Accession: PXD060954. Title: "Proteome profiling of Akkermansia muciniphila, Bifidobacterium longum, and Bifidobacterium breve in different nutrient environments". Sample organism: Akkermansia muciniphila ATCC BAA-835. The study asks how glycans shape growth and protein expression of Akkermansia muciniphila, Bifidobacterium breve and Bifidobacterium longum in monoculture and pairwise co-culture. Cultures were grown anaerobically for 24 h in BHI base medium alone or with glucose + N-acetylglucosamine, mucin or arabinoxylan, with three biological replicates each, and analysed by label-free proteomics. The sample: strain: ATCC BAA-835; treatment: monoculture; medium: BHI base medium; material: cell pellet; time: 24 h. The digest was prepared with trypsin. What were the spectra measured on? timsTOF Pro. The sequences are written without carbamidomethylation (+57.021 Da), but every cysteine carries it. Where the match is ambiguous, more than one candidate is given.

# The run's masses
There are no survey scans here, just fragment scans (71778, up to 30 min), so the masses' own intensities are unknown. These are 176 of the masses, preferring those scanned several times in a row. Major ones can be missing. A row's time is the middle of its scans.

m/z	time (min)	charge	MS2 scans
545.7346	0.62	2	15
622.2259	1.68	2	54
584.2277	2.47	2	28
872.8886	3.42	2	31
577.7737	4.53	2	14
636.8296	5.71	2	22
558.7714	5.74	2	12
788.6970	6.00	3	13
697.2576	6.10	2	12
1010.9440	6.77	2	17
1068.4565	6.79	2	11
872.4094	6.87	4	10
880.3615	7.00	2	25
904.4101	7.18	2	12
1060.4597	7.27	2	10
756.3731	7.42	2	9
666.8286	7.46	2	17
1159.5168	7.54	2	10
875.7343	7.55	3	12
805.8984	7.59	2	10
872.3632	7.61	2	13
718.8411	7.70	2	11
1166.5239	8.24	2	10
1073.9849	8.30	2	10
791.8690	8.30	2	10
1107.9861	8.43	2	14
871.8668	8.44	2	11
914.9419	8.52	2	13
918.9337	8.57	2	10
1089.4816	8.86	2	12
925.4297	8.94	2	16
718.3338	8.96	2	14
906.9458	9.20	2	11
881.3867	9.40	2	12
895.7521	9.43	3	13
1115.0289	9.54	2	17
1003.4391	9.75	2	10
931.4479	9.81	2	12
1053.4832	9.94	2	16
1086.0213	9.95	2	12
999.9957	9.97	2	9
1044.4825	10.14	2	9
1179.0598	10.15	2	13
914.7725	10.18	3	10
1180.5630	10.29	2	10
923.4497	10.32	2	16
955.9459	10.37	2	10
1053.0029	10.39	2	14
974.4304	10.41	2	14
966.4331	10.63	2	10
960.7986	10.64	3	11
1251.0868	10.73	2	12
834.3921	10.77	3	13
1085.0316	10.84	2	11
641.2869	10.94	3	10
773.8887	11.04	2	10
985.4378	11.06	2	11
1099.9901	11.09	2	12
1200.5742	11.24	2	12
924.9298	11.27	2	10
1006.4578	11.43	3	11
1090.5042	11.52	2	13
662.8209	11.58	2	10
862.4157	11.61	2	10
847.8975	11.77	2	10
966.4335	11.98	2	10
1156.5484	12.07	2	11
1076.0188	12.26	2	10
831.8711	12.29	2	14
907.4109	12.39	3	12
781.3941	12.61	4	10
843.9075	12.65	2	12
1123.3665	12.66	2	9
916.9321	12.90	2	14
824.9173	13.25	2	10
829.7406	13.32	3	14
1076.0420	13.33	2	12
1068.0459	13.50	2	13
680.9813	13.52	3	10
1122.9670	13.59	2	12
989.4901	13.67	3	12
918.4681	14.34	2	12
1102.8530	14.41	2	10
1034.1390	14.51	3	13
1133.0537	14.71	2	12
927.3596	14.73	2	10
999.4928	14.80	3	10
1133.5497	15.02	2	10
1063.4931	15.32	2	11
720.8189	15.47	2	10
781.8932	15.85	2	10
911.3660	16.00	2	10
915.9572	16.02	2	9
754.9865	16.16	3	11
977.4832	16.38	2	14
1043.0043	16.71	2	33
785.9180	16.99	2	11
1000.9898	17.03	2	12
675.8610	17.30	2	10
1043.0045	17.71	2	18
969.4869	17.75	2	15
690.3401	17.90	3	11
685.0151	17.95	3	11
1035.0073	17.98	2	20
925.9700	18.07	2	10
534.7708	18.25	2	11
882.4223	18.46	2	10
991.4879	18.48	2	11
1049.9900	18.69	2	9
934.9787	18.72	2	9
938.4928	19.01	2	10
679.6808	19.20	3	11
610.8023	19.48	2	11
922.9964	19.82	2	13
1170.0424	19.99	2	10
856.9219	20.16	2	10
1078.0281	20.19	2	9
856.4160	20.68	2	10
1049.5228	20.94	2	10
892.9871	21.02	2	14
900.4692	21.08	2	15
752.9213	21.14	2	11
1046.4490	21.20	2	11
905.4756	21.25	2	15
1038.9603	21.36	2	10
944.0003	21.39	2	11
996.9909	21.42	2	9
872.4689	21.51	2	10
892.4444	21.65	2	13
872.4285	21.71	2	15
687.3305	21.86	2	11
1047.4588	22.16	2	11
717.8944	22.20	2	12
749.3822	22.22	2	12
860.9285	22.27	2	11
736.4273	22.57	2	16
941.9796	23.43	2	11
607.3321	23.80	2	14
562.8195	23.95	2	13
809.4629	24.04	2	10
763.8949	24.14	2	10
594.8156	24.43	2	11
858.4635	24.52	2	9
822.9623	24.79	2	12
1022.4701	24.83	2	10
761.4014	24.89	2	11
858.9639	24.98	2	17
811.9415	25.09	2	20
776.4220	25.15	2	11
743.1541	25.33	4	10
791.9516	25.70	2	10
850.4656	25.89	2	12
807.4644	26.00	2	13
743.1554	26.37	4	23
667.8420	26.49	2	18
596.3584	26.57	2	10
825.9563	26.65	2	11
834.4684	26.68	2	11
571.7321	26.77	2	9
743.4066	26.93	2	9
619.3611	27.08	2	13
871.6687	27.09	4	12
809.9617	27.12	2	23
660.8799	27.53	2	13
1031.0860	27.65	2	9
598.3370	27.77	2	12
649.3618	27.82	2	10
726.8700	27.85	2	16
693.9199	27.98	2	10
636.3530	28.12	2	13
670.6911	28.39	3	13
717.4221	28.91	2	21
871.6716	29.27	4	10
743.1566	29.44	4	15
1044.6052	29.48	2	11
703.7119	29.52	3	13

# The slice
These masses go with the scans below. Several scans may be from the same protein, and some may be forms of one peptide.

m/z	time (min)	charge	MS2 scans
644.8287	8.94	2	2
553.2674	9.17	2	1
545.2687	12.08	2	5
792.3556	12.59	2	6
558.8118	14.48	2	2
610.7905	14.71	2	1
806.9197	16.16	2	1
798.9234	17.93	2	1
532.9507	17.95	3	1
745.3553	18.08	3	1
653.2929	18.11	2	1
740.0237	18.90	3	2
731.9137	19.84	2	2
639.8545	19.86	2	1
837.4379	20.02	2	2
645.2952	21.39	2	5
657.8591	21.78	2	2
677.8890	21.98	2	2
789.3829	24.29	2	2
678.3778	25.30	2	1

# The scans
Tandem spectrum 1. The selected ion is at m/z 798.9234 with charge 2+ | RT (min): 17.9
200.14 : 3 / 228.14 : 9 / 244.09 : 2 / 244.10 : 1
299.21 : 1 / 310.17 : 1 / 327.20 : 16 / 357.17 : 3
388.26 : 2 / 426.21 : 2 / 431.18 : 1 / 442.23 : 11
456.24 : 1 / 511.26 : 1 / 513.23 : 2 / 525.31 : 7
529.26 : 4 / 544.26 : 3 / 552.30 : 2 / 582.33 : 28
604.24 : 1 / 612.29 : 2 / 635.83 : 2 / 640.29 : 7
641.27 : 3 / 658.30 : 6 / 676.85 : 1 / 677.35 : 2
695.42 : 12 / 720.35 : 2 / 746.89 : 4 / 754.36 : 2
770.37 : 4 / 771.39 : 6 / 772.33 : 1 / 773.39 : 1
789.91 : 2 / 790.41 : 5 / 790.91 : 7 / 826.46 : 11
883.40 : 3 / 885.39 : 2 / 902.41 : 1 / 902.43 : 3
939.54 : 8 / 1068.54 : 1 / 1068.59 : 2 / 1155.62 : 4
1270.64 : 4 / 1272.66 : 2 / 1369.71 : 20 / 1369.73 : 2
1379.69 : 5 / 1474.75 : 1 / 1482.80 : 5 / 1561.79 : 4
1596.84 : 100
Explained peaks: 200.14 [a2]; 228.14 [b2]; 299.21 [a3]; 310.17 [b3-NH3]; 327.20 [b3]; 388.26 [y3]; 431.18 [int VDSE]; 442.23 [b4]; 511.26 [b5-H2O]; 525.31 [y4]; 529.26 [b5]; 582.33 [y5]; 635.83 [y11^2]; 640.29 [b6-H2O]; 641.27 [b6-NH3]; 658.30 [b6]; 676.85 [y12-NH3^2]; 677.35 [y12-NH3^2 iso1]; 695.42 [y6]; 754.36 [b7-NH3]; 771.39 [b7]; 789.91 [p-H2O^2]; 790.41 [p-NH3^2]; 790.91 [p-NH3^2 iso1]; 826.46 [y7]; 885.39 [b8-NH3]; 902.43 [b8]; 939.54 [y8]; 1068.59 [y9]; 1155.62 [y10]; 1270.64 [y11]; 1369.71 [y12]; 1482.80 [y13]; 1596.84 [p]
First choice: NLVDSEIMIGHLQK (confidence 99%)

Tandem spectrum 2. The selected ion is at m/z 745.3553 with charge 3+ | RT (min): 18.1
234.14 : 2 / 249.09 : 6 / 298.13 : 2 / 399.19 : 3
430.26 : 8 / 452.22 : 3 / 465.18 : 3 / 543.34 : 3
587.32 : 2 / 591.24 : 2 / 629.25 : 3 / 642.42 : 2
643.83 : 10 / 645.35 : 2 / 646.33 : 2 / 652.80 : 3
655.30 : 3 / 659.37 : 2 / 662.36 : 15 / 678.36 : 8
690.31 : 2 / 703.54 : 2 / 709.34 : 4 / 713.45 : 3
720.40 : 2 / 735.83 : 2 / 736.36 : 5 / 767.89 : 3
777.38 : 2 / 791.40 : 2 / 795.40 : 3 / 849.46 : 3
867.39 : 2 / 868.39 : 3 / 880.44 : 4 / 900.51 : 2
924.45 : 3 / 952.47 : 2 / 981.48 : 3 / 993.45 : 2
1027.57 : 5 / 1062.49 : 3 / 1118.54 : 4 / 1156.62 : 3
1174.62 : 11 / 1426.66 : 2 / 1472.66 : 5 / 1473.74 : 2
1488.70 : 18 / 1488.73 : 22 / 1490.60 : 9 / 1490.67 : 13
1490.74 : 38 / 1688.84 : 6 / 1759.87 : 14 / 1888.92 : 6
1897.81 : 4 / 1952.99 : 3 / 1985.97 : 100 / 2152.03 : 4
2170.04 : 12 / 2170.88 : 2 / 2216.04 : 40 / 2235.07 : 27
Explained peaks: 249.09 [b2]; 399.19 [int TPEA]; 629.25 [b6-H2O]; 652.80 [y12^2]; 662.36 [y6]; 777.38 [y7]; 880.44 [y17^2]; 924.45 [y8]; 981.48 [y9]; 1118.54 [y10]; 1688.84 [y16]; 1759.87 [y17]; 1888.92 [y18]; 1985.97 [y19]
First choice: M(+15.99)TPEATALVADHGFDPVYGAR (confidence 98%)

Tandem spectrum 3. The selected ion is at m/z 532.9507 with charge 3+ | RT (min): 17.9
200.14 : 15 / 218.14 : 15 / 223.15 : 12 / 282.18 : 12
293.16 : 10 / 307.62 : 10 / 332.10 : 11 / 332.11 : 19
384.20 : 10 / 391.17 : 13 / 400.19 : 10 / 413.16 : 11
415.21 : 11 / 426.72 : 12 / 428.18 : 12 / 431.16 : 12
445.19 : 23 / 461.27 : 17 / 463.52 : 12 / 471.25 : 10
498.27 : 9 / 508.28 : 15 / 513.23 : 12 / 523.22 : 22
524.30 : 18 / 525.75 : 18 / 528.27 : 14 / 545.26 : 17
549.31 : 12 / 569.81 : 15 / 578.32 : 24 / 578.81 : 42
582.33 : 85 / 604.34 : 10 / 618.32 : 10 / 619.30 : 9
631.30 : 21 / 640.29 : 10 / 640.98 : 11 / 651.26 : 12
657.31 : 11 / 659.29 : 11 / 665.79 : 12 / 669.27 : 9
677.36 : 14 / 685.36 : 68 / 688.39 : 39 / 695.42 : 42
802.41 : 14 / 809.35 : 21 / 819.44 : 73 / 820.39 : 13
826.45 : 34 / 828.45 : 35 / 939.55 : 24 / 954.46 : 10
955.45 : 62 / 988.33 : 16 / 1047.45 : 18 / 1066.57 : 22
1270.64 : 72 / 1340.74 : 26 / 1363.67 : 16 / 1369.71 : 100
The same neutral mass as scan 1, at another charge and at about the same time. The peaks in common include that scan's y5, y6, y7, y8, y11 and y12.
Explained peaks: 200.14 [a2]; 415.21 [int LVDS]; 569.81 [y10-NH3^2]; 578.32 [y10^2]; 582.33 [y5]; 640.29 [b6-H2O]; 685.36 [y12^2]; 695.42 [y6]; 826.45 [y7]; 939.55 [y8]; 1270.64 [y11]; 1369.71 [y12]
First choice: NLVDSEIMIGHLQK (confidence 99%)

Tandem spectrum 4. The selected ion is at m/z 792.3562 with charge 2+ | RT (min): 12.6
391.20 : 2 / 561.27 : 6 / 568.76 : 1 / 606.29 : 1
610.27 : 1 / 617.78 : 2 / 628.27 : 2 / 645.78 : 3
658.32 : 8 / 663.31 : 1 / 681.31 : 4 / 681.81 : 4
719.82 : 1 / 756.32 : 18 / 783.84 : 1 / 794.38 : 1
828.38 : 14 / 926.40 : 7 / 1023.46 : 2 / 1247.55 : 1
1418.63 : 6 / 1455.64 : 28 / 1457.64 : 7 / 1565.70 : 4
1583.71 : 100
Explained peaks: no assignments
First choice: unknown

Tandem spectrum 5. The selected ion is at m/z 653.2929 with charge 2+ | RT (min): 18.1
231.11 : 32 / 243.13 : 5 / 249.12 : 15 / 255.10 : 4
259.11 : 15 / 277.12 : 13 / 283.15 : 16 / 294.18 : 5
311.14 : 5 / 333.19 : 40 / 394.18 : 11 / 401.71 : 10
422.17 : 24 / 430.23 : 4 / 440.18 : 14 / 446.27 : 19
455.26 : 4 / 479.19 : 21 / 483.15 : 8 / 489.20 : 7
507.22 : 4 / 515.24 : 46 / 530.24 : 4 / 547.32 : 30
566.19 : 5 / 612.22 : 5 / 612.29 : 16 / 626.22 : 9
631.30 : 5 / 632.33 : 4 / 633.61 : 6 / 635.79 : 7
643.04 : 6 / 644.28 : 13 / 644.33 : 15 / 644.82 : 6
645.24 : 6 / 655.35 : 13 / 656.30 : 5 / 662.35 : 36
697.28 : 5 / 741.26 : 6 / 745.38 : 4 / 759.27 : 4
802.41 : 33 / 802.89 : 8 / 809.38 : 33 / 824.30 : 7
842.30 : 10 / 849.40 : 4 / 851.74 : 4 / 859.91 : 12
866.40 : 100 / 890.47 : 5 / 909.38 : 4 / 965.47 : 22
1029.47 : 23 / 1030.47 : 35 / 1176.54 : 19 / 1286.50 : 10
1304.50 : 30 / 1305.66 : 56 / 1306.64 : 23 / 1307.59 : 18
Explained peaks: 249.12 [a2]; 259.11 [b2-H2O]; 277.12 [b2]; 311.14 [int FY]; 333.19 [y2]; 422.17 [b3-H2O]; 440.18 [b3]; 446.27 [y3]; 479.19 [b4-H2O]; 483.15 [int YGM(+15.99)D]; 515.24 [y8^2]; 547.32 [y4]; 626.22 [b5-H2O]; 644.28 [p-H2O^2]; 644.33 [y5-H2O]; 662.35 [y5]; 741.26 [b6-H2O]; 745.38 [y6-CH4SO]; 759.27 [b6]; 802.41 [y7-CH4SO]; 809.38 [y6]; 842.30 [b7-H2O]; 866.40 [y7]; 965.47 [y8-CH4SO]; 1029.47 [y8]; 1176.54 [y9]
First choice: EFYGM(+15.99)DTLWK (confidence 99%)

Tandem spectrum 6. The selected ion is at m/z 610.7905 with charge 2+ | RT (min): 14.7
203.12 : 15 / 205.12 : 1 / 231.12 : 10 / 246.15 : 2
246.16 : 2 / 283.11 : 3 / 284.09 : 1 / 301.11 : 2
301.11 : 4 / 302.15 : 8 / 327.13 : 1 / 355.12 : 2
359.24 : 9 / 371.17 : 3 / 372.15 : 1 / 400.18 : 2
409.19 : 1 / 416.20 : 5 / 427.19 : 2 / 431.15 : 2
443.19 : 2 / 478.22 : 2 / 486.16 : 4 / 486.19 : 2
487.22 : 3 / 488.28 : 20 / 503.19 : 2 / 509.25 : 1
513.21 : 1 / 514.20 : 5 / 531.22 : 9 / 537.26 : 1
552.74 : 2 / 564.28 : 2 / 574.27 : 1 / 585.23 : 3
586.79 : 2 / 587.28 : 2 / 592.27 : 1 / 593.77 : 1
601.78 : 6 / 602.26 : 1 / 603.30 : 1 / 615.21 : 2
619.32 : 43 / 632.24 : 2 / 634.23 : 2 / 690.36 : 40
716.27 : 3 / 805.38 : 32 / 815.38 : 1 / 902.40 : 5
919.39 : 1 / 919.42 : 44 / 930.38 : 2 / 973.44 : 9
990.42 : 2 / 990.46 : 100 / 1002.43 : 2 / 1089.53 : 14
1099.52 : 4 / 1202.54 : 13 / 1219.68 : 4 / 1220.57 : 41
Explained peaks: 203.12 [a2]; 231.12 [b2]; 246.16 [y2]; 301.11 [int AND]; 302.15 [b3]; 359.24 [y3]; 372.15 [int ANDA]; 400.18 [int VAND]; 416.20 [b4]; 487.22 [y9-NH3^2]; 488.28 [y4]; 513.21 [b5-H2O]; 514.20 [b5-NH3]; 531.22 [b5]; 574.27 [a6]; 585.23 [b6-NH3]; 601.78 [p-H2O^2]; 602.26 [b6]; 619.32 [y5]; 690.36 [y6]; 716.27 [b7-NH3]; 805.38 [y7]; 902.40 [y8-NH3]; 919.42 [y8]; 973.44 [y9-NH3]; 990.46 [y9]; 1089.53 [y10]; 1220.57 [p]
First choice: MVANDAMELAR (confidence 99%)

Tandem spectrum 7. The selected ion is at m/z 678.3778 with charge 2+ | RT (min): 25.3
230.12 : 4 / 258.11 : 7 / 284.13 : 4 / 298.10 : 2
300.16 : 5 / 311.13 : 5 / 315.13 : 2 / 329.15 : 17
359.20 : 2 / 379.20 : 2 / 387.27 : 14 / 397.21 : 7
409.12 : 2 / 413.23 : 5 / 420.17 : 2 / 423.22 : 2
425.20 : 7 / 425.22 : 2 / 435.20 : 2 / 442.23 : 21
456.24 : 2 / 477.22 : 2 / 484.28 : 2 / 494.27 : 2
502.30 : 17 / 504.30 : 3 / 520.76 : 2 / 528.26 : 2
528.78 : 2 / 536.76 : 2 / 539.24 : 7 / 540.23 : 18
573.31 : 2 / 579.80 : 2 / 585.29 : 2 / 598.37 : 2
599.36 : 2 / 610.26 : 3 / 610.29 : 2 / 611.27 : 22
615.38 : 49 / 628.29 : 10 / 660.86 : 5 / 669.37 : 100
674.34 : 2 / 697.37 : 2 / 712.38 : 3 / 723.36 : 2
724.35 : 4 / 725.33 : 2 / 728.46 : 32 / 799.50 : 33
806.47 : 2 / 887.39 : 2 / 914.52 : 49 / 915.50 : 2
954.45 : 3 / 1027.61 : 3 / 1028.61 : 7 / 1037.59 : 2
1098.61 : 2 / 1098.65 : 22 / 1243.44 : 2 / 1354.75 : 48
Explained peaks: 258.11 [b2]; 300.16 [int AID]; 311.13 [b3-H2O]; 387.27 [y3]; 425.20 [b4-NH3]; 442.23 [b4]; 502.30 [y4]; 539.24 [b5-H2O]; 540.23 [b5-NH3]; 610.29 [b6-H2O]; 611.27 [b6-NH3]; 615.38 [y5]; 628.29 [b6]; 669.37 [p-H2O^2]; 723.36 [b7-H2O]; 724.35 [b7-NH3]; 728.46 [y6]; 799.50 [y7]; 914.52 [y8]; 1027.61 [y9]; 1098.65 [y10]
First choice: QEAIDAILDIVR (confidence 99%)

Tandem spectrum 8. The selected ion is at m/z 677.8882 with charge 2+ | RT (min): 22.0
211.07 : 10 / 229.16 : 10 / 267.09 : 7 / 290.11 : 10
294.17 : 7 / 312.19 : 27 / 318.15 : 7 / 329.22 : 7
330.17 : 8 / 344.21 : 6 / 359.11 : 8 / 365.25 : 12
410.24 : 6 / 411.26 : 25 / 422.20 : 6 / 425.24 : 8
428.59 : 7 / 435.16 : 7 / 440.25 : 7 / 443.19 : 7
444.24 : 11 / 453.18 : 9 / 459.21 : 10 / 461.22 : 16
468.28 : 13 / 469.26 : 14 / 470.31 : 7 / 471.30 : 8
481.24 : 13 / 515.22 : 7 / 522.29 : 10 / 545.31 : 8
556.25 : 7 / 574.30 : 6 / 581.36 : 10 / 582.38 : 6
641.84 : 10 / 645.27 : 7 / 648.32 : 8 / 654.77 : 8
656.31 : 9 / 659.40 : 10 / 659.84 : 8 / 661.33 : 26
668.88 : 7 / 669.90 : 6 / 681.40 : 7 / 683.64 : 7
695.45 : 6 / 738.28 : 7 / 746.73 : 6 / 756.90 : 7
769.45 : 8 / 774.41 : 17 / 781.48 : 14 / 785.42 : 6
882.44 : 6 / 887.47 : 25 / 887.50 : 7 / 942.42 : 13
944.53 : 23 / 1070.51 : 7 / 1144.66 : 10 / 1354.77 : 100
Explained peaks: 312.19 [b3]; 411.26 [b4]; 461.22 [y4]; 468.28 [b5]; 522.29 [y10^2]; 574.30 [y5]; 581.36 [b6]; 661.33 [y6]; 668.88 [p-H2O^2]; 774.41 [y7]; 781.48 [b8]; 887.50 [y8]; 944.53 [y9]; 1354.77 [p]
First choice: PLTVGLISLGCPK (confidence 99%)

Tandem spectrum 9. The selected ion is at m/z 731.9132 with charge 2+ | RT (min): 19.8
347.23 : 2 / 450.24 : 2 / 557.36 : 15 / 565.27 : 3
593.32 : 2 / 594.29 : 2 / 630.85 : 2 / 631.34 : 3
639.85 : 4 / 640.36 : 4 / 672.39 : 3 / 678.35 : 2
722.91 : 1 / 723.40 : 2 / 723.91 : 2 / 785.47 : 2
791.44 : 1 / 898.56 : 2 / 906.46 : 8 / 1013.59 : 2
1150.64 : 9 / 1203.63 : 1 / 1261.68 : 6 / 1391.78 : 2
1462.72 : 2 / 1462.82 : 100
Explained peaks: 347.23 [y3]; 450.24 [b4]; 557.36 [y5]; 565.27 [b5]; 593.32 [b11-H2O^2]; 630.85 [y11-H2O^2]; 631.34 [y11-NH3^2]; 639.85 [y11^2]; 672.39 [y6]; 678.35 [b6]; 722.91 [p-H2O^2]; 723.40 [p-NH3^2]; 723.91 [p-NH3^2 iso1]; 785.47 [y7]; 791.44 [b7]; 898.56 [y8]; 906.46 [b8]; 1013.59 [y9]; 1150.64 [y10]; 1203.63 [b11]; 1261.68 [y11-NH3]; 1391.78 [y12]; 1462.82 [p]
First choice: AIQHDLLDPLSLK (confidence 99%)

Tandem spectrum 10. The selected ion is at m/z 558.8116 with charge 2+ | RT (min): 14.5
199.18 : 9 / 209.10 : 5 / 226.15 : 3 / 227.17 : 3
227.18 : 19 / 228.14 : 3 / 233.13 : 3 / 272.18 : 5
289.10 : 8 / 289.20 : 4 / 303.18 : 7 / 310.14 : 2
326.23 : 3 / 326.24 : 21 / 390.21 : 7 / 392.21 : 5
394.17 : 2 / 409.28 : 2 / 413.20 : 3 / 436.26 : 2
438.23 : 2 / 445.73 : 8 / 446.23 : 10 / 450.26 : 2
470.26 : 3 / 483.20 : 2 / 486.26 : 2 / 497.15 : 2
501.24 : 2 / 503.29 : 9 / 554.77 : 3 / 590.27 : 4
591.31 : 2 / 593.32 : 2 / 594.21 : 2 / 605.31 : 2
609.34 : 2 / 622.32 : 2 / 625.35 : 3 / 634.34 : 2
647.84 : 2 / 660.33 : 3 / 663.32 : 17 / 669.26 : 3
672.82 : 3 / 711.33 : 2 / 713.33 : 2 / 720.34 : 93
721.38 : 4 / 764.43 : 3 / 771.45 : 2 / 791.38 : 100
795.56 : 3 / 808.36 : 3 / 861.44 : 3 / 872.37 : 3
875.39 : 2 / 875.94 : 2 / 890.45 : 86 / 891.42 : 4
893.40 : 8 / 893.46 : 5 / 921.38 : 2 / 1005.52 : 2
Explained peaks: 199.18 [a2]; 227.18 [b2]; 303.18 [y2]; 326.24 [b3]; 390.21 [y3]; 445.73 [y8^2]; 486.26 [y4-NH3]; 503.29 [y4]; 663.32 [y5]; 720.34 [y6]; 791.38 [y7]; 890.45 [y8]
First choice: LIVAGCLSQR (confidence 99%)

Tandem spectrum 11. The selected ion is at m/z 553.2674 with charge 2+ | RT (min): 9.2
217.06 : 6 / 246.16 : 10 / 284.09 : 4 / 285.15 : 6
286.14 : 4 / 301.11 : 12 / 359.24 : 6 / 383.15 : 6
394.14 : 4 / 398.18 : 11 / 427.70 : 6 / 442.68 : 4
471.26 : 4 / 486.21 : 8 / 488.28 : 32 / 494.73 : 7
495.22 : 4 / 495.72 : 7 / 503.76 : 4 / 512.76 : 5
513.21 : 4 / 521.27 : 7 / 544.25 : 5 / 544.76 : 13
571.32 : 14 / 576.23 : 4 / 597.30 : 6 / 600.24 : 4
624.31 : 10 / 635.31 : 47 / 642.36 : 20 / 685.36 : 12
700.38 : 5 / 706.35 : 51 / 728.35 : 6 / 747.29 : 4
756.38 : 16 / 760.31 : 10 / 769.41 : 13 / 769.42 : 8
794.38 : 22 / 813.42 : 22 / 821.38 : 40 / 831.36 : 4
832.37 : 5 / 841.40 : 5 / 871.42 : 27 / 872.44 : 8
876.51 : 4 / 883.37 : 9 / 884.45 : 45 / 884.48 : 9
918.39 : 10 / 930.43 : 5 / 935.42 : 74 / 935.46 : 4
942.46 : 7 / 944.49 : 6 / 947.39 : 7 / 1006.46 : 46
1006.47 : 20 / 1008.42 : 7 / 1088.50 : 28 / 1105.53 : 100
Against scan 6, this peptide measures about 115.05 Da lighter. Recurring here: scan 6's y2, y3 and y4.
Explained peaks: 246.16 [y2]; 285.15 [b3]; 359.24 [y3]; 383.15 [b4-NH3]; 471.26 [y4-NH3]; 488.28 [y4]; 494.73 [y9-H2O^2]; 495.22 [y9-NH3^2]; 521.27 [p-CH4SO^2]; 544.76 [p-NH3^2]; 571.32 [y5-CH4SO]; 600.24 [b6-H2O]; 635.31 [y5]; 642.36 [y6-CH4SO]; 706.35 [y6]; 747.29 [b7]; 821.38 [y7]; 871.42 [y8-CH4SO]; 918.39 [y8-NH3]; 935.42 [y8]; 942.46 [y9-CH4SO]; 1006.47 [y9]; 1105.53 [p]
First choice: VANDAM(+15.99)ELAR (confidence 99%)

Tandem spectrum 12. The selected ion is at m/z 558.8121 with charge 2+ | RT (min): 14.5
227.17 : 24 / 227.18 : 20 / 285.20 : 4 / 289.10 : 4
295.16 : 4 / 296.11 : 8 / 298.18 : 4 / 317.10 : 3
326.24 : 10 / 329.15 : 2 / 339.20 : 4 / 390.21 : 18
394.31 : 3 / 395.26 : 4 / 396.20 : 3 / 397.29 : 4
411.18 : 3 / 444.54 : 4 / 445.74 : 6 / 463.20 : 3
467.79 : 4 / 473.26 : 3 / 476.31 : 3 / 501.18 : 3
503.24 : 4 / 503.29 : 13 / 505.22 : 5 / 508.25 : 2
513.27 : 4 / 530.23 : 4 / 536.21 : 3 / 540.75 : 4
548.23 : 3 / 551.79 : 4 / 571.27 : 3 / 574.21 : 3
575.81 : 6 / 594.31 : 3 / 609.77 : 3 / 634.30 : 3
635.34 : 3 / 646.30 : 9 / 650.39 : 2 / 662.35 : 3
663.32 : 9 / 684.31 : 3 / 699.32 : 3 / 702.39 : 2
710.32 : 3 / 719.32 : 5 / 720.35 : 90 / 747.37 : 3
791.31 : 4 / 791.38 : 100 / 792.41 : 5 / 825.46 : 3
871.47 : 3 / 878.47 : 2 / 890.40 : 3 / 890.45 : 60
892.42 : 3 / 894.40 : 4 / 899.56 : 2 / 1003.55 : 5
Same precursor as scan 10 and at about the same time. The peaks in common include that scan's b3, y3, y4, y5, y6, y7, y8 and y8^2.
Explained peaks: 227.18 [b2]; 289.10 [int AGC]; 326.24 [b3]; 390.21 [y3]; 396.20 [y7^2]; 397.29 [b4]; 445.74 [y8^2]; 503.29 [y4]; 646.30 [y5-NH3]; 663.32 [y5]; 720.35 [y6]; 791.38 [y7]; 890.45 [y8]; 1003.55 [y9]
First choice: LIVAGCLSQR (confidence 99%)

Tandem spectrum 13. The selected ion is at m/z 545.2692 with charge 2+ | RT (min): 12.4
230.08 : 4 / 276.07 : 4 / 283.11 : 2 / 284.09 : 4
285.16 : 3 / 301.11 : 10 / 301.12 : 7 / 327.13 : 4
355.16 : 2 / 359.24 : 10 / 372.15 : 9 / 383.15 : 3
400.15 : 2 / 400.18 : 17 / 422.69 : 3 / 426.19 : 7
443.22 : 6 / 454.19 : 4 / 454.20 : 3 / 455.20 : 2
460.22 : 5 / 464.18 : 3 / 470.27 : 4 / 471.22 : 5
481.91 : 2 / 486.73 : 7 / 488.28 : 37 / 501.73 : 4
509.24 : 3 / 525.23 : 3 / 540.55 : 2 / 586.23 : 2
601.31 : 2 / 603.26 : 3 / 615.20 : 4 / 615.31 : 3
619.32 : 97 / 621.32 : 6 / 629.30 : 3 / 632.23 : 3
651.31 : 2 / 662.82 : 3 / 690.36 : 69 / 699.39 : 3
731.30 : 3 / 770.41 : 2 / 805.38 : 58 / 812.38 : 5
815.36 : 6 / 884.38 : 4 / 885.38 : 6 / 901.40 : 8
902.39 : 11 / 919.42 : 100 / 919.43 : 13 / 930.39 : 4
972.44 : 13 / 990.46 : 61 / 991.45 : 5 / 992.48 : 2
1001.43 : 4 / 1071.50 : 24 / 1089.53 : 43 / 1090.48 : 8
Against scan 11, this peptide measures about 16.00 Da lighter. The peaks in common include that scan's b3, y3 and y4. Moved by the same mass: that scan's b7 to 731.30, y5 to 619.32, y6 to 690.36, y7 to 805.38, y8 to 919.43.
Explained peaks: 230.08 [int ND]; 285.16 [b3]; 301.11 [int AND]; 359.24 [y3]; 372.15 [int ANDA]; 400.18 [b4]; 443.22 [a5]; 454.19 [b5-NH3]; 460.22 [y8^2]; 470.27 [y4-H2O]; 471.22 [b5]; 486.73 [y9-H2O^2]; 488.28 [y4]; 601.31 [y5-H2O]; 619.32 [y5]; 690.36 [y6]; 731.30 [b7]; 805.38 [y7]; 901.40 [y8-H2O]; 902.39 [y8-NH3]; 919.43 [y8]; 990.46 [y9]; 1089.53 [p]
First choice: VANDAMELAR (confidence 99%)

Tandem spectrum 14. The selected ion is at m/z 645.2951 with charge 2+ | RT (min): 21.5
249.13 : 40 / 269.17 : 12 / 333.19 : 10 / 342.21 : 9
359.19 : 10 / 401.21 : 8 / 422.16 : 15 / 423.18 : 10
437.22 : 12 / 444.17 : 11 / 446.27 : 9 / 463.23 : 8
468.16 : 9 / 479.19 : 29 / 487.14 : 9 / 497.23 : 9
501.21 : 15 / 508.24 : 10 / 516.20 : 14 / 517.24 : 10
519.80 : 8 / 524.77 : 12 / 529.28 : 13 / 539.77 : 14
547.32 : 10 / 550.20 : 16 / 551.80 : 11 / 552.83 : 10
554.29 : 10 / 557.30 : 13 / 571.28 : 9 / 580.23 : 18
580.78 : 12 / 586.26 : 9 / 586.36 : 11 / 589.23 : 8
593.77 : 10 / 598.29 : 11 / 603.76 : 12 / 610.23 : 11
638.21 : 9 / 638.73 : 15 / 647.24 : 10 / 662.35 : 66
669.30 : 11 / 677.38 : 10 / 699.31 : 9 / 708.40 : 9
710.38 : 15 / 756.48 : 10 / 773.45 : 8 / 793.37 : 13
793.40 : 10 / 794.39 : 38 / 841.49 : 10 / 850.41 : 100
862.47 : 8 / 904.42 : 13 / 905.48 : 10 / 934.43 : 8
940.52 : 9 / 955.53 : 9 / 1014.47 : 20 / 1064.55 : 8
Against scan 5, the neutral mass is about 16.00 Da lighter. The peaks in common include that scan's y2, y3, y4 and y5. Shifted by that mass: scan 5's y6 to 793.40, y7 to 850.41.
Explained peaks: 249.13 [a2]; 333.19 [y2]; 422.16 [b3-H2O]; 446.27 [y3]; 479.19 [b4-H2O]; 547.32 [y4]; 580.78 [y9^2]; 610.23 [b5-H2O]; 662.35 [y5]; 793.40 [y6]; 850.41 [y7]
First choice: EFYGMDTLWK (confidence 99%)

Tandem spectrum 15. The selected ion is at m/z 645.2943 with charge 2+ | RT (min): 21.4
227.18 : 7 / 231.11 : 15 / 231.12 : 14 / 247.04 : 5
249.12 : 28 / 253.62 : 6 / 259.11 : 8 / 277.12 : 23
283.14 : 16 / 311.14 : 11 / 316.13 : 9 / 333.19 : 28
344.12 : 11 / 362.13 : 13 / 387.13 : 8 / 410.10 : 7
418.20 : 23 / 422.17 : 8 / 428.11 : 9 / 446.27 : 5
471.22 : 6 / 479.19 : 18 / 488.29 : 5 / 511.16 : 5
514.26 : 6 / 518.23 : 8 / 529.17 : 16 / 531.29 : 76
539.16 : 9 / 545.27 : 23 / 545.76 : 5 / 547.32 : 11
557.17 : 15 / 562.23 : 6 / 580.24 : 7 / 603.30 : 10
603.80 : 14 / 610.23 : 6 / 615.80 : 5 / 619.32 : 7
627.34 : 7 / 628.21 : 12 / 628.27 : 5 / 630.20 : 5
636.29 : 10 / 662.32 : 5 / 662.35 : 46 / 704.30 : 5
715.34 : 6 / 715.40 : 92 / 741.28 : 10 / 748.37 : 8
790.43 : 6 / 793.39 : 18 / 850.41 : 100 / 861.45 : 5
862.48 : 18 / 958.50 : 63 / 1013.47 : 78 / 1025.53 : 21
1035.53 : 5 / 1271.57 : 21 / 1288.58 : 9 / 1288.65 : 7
Same precursor as scan 14 and at about the same time. Shared peaks include that scan's y2, y3, y4, y5, y6 and y7.
Explained peaks: 249.12 [a2]; 277.12 [b2]; 333.19 [y2]; 422.17 [b3-H2O]; 446.27 [y3]; 479.19 [b4-H2O]; 547.32 [y4]; 610.23 [b5-H2O]; 636.29 [p-H2O^2]; 662.35 [y5]; 793.39 [y6]; 850.41 [y7]; 1013.47 [y8]
First choice: EFYGMDTLWK (confidence 99%)

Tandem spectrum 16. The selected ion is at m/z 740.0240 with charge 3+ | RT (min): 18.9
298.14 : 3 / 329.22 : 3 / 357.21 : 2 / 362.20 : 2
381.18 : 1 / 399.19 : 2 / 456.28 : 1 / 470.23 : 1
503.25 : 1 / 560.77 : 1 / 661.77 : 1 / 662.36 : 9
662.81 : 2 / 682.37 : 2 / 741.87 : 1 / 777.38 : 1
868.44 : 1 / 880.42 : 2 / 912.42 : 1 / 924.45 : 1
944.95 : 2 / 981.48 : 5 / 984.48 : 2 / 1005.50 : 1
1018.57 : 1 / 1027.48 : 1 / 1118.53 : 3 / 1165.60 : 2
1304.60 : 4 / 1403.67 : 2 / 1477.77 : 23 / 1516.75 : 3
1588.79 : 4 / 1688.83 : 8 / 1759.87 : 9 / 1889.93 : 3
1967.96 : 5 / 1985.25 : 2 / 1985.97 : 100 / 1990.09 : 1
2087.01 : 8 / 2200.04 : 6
Against scan 2, this peptide measures about 15.99 Da lighter. The peaks in common include that scan's y6, y7, y8, y9, y10, y16, y17 and y19.
Explained peaks: 298.14 [int PEA]; 399.19 [int TPEA]; 470.23 [int PEATA]; 662.36 [y6]; 777.38 [y7]; 924.45 [y8]; 944.95 [y18^2]; 981.48 [y9]; 984.48 [y19-H2O^2]; 1118.53 [y10]; 1304.60 [y12]; 1403.67 [y13]; 1516.75 [y14]; 1688.83 [y16]; 1759.87 [y17]; 1967.96 [y19-H2O]; 1985.97 [y19]; 2087.01 [y20]
First choice: MTPEATALVADHGFDPVYGAR (confidence 99%)

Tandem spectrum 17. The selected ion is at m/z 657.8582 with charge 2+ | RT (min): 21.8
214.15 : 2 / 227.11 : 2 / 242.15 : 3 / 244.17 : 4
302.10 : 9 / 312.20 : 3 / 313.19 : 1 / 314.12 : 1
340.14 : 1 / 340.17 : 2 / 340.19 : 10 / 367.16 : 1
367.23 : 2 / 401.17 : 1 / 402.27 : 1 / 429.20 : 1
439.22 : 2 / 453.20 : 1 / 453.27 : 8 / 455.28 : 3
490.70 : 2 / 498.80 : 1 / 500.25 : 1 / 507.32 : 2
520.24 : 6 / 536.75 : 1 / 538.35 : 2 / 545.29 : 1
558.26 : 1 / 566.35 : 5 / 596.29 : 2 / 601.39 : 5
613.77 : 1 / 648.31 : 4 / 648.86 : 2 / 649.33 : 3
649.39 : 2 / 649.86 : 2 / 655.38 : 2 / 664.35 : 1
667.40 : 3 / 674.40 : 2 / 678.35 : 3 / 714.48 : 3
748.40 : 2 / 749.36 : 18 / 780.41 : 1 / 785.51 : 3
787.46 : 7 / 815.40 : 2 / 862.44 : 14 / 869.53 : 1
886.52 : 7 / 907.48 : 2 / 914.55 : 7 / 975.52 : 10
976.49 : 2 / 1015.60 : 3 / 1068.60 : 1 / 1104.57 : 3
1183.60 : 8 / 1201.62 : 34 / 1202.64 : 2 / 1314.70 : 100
Explained peaks: 340.19 [b3]; 453.27 [b4]; 566.35 [b5]; 648.31 [y5]; 649.39 [b6-H2O]; 667.40 [b6]; 749.36 [y6]; 862.44 [y7]; 975.52 [y8]; 1104.57 [y9]; 1183.60 [y10-H2O]; 1201.62 [y10]; 1314.70 [p]
First choice: LPEIITQVMDR (confidence 99%)
Likely co-fragmented peptide: GDEVEAIVLEIK [z=2] - 302.10 [b3]; 401.17 [b4]; 601.39 [y5]; 714.48 [y6]; 785.51 [y7]; 914.55 [y8]

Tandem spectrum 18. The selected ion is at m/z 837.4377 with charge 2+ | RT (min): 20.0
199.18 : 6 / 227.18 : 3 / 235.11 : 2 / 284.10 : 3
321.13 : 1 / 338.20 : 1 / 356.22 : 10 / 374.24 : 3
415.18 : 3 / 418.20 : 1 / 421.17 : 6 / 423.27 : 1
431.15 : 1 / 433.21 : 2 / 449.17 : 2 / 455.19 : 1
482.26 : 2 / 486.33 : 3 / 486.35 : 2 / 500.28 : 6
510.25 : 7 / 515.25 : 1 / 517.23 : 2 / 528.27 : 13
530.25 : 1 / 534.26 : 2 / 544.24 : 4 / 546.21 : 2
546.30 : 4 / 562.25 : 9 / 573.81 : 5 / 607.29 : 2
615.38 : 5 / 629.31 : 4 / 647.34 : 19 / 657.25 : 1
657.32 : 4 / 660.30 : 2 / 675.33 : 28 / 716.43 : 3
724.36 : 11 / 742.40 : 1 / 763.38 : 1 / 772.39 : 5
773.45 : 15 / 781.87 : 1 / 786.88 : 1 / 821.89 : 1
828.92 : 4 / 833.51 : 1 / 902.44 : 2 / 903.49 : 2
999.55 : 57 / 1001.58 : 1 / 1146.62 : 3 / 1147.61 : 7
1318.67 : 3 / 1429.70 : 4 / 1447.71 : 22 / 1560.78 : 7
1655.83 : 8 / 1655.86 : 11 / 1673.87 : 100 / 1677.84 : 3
Explained peaks: 199.18 [a2]; 227.18 [b2]; 338.20 [b3-H2O]; 356.22 [b3]; 415.18 [int LEGD]; 486.33 [y4]; 500.28 [y9^2]; 510.25 [b5-H2O]; 528.27 [b5]; 573.81 [y10^2]; 615.38 [y5]; 647.34 [a6]; 657.32 [b6-H2O]; 675.33 [b6]; 716.43 [y6]; 724.36 [y13^2]; 772.39 [b7]; 773.45 [y7]; 828.92 [p-NH3^2]; 999.55 [y9]; 1146.62 [y10]; 1318.67 [y12]; 1429.70 [y13-H2O]; 1447.71 [y13]; 1560.78 [y14]; 1673.87 [p]
First choice: LLEGDFPEGTEIVVR (confidence 99%)

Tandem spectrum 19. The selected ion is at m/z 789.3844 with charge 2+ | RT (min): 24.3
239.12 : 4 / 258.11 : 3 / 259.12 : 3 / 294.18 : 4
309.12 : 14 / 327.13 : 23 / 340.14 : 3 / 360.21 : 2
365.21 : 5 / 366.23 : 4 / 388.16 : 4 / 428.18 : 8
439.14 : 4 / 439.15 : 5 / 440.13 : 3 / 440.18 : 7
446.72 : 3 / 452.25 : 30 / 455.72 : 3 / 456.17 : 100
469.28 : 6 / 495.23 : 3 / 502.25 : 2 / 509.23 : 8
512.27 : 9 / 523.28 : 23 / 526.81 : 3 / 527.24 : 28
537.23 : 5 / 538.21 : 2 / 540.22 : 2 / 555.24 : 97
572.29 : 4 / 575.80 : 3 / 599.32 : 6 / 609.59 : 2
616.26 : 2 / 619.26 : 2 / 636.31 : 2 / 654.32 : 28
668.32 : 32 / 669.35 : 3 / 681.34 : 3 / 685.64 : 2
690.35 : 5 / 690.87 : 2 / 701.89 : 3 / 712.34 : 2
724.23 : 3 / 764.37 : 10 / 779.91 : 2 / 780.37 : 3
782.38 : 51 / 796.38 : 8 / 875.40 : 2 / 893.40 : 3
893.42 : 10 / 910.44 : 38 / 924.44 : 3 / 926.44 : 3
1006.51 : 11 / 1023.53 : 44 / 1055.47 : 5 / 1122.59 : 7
Explained peaks: no assignments
First choice: none found

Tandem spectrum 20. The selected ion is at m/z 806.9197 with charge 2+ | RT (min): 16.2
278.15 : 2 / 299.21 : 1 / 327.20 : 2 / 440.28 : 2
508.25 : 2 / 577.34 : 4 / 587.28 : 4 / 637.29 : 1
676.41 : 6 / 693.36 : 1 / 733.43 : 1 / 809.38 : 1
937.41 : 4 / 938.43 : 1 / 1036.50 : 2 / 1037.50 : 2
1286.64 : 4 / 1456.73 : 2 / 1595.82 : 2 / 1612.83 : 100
Explained peaks: 299.21 [a3]; 327.20 [b3]; 693.36 [y12^2]; 1286.64 [y11]; 1612.83 [p]
First choice: NLVDSEIM(+15.99)IGHLQK (confidence 60%)

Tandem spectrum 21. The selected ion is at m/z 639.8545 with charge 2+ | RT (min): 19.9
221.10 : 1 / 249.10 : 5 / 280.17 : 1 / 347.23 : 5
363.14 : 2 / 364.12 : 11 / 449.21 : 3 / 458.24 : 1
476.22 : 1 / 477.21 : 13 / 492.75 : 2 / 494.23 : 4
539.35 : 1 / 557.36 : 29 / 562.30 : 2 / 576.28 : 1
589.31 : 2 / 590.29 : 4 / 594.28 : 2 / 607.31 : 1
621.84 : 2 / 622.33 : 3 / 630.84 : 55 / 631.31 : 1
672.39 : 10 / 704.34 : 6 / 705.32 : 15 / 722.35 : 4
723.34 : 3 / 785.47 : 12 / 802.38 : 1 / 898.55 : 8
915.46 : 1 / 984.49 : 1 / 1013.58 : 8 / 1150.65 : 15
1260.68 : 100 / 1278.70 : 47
Relative to scan 9, the neutral mass is about 184.12 Da lighter. Recurring here: scan 9's y3, y5, y6, y7, y8, y9 and y10. Moved by the same mass: that scan's b6 to 494.23 (b4 here), b7 to 607.31 (b5 here), b8 to 722.35 (b6 here).
Explained peaks: 249.10 [b2-NH3]; 347.23 [y3]; 363.14 [b3-H2O]; 364.12 [b3-NH3]; 476.22 [b4-H2O]; 477.21 [b4-NH3]; 494.23 [b4]; 539.35 [y5-H2O]; 557.36 [y5]; 589.31 [b5-H2O]; 590.29 [b5-NH3]; 607.31 [b5]; 630.84 [p-H2O^2]; 672.39 [y6]; 704.34 [b6-H2O]; 705.32 [b6-NH3]; 722.35 [b6]; 785.47 [y7]; 802.38 [b7-NH3]; 898.55 [y8]; 915.46 [b8-NH3]; 1013.58 [y9]; 1150.65 [y10]; 1278.70 [p]
First choice: QHDLLDPLSLK (confidence 99%)

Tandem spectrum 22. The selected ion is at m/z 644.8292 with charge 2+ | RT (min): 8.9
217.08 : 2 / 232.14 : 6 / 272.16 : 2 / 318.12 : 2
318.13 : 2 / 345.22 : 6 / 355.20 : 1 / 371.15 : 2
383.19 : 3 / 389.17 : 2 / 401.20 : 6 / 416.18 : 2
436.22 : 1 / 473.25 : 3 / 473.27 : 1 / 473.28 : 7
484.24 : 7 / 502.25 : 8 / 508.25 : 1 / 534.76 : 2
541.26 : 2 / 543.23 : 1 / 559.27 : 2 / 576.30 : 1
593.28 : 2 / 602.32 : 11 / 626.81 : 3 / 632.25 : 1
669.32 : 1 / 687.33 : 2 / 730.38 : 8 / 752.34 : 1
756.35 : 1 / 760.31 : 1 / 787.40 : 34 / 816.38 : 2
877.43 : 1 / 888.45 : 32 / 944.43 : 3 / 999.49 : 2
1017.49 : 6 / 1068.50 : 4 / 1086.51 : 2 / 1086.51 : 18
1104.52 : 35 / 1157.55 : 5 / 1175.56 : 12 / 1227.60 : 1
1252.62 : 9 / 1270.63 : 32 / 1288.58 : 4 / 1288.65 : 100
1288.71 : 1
Explained peaks: 217.08 [int SE]; 232.14 [y2]; 272.16 [b3]; 345.22 [y3]; 383.19 [b4-H2O]; 389.17 [int ASET]; 401.20 [b4]; 416.18 [int ETGQ]; 436.22 [y8-NH3^2]; 473.28 [y4]; 484.24 [b5-H2O]; 502.25 [b5]; 541.26 [b6-H2O]; 559.27 [b6]; 602.32 [y5]; 669.32 [b7-H2O]; 687.33 [b7]; 730.38 [y6]; 787.40 [y7]; 816.38 [b8]; 888.45 [y8]; 944.43 [b9]; 999.49 [y9-H2O]; 1017.49 [y9]; 1086.51 [y10-H2O]; 1104.52 [y10]; 1157.55 [y11-H2O]; 1175.56 [y11]; 1288.65 [p]
First choice: LASETGQEQIGR (confidence 99%)

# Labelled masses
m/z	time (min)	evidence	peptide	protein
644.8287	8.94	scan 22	LASETGQEQIGR	rimO
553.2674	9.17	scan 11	VANDAM(+15.99)ELAR	rsfS
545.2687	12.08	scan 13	VANDAMELAR	rsfS
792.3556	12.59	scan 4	unlabelled	-
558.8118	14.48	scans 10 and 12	LIVAGCLSQR	rimO
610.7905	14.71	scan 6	MVANDAMELAR	rsfS
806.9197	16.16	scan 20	NLVDSEIM(+15.99)IGHLQK (uncertain)	rimO, if the peptide is right
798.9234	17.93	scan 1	NLVDSEIMIGHLQK	rimO
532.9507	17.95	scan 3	NLVDSEIMIGHLQK	rimO
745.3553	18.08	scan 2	M(+15.99)TPEATALVADHGFDPVYGAR	clpB
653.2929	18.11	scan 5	EFYGM(+15.99)DTLWK	rsfS
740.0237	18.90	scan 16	MTPEATALVADHGFDPVYGAR	clpB
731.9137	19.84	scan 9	AIQHDLLDPLSLK	clpB
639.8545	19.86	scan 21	QHDLLDPLSLK	clpB
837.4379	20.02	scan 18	LLEGDFPEGTEIVVR	clpB
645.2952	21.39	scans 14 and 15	EFYGMDTLWK	rsfS
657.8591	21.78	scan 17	LPEIITQVMDR	rimO
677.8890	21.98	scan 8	PLTVGLISLGCPK	rimO
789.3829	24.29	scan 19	unlabelled	-
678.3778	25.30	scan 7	QEAIDAILDIVR	rimO

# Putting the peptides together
- Scans 1, 3, 7, 8, 10, 12, 17 and 22: 6 peptides of Ribosomal protein uS12 methylthiotransferase RimO (rimO, B2ULZ9). These scans cover residues 2-28, 56-67, 80-89, 113-123 and 389-400 of its 452 residues. Scan 20 may belong here too.
- Scans 2, 9, 16, 18 and 21: 4 peptides of Chaperone protein ClpB (clpB, B2UQD4). These scans cover residues 795-815 and 820-847 of its 860 residues.
- Scans 5, 6, 11, 13, 14 and 15: 3 peptides of Ribosomal silencing factor RsfS (rsfS, B2UMY0). These scans cover residues 1-11 and 100-109 of its 116 residues.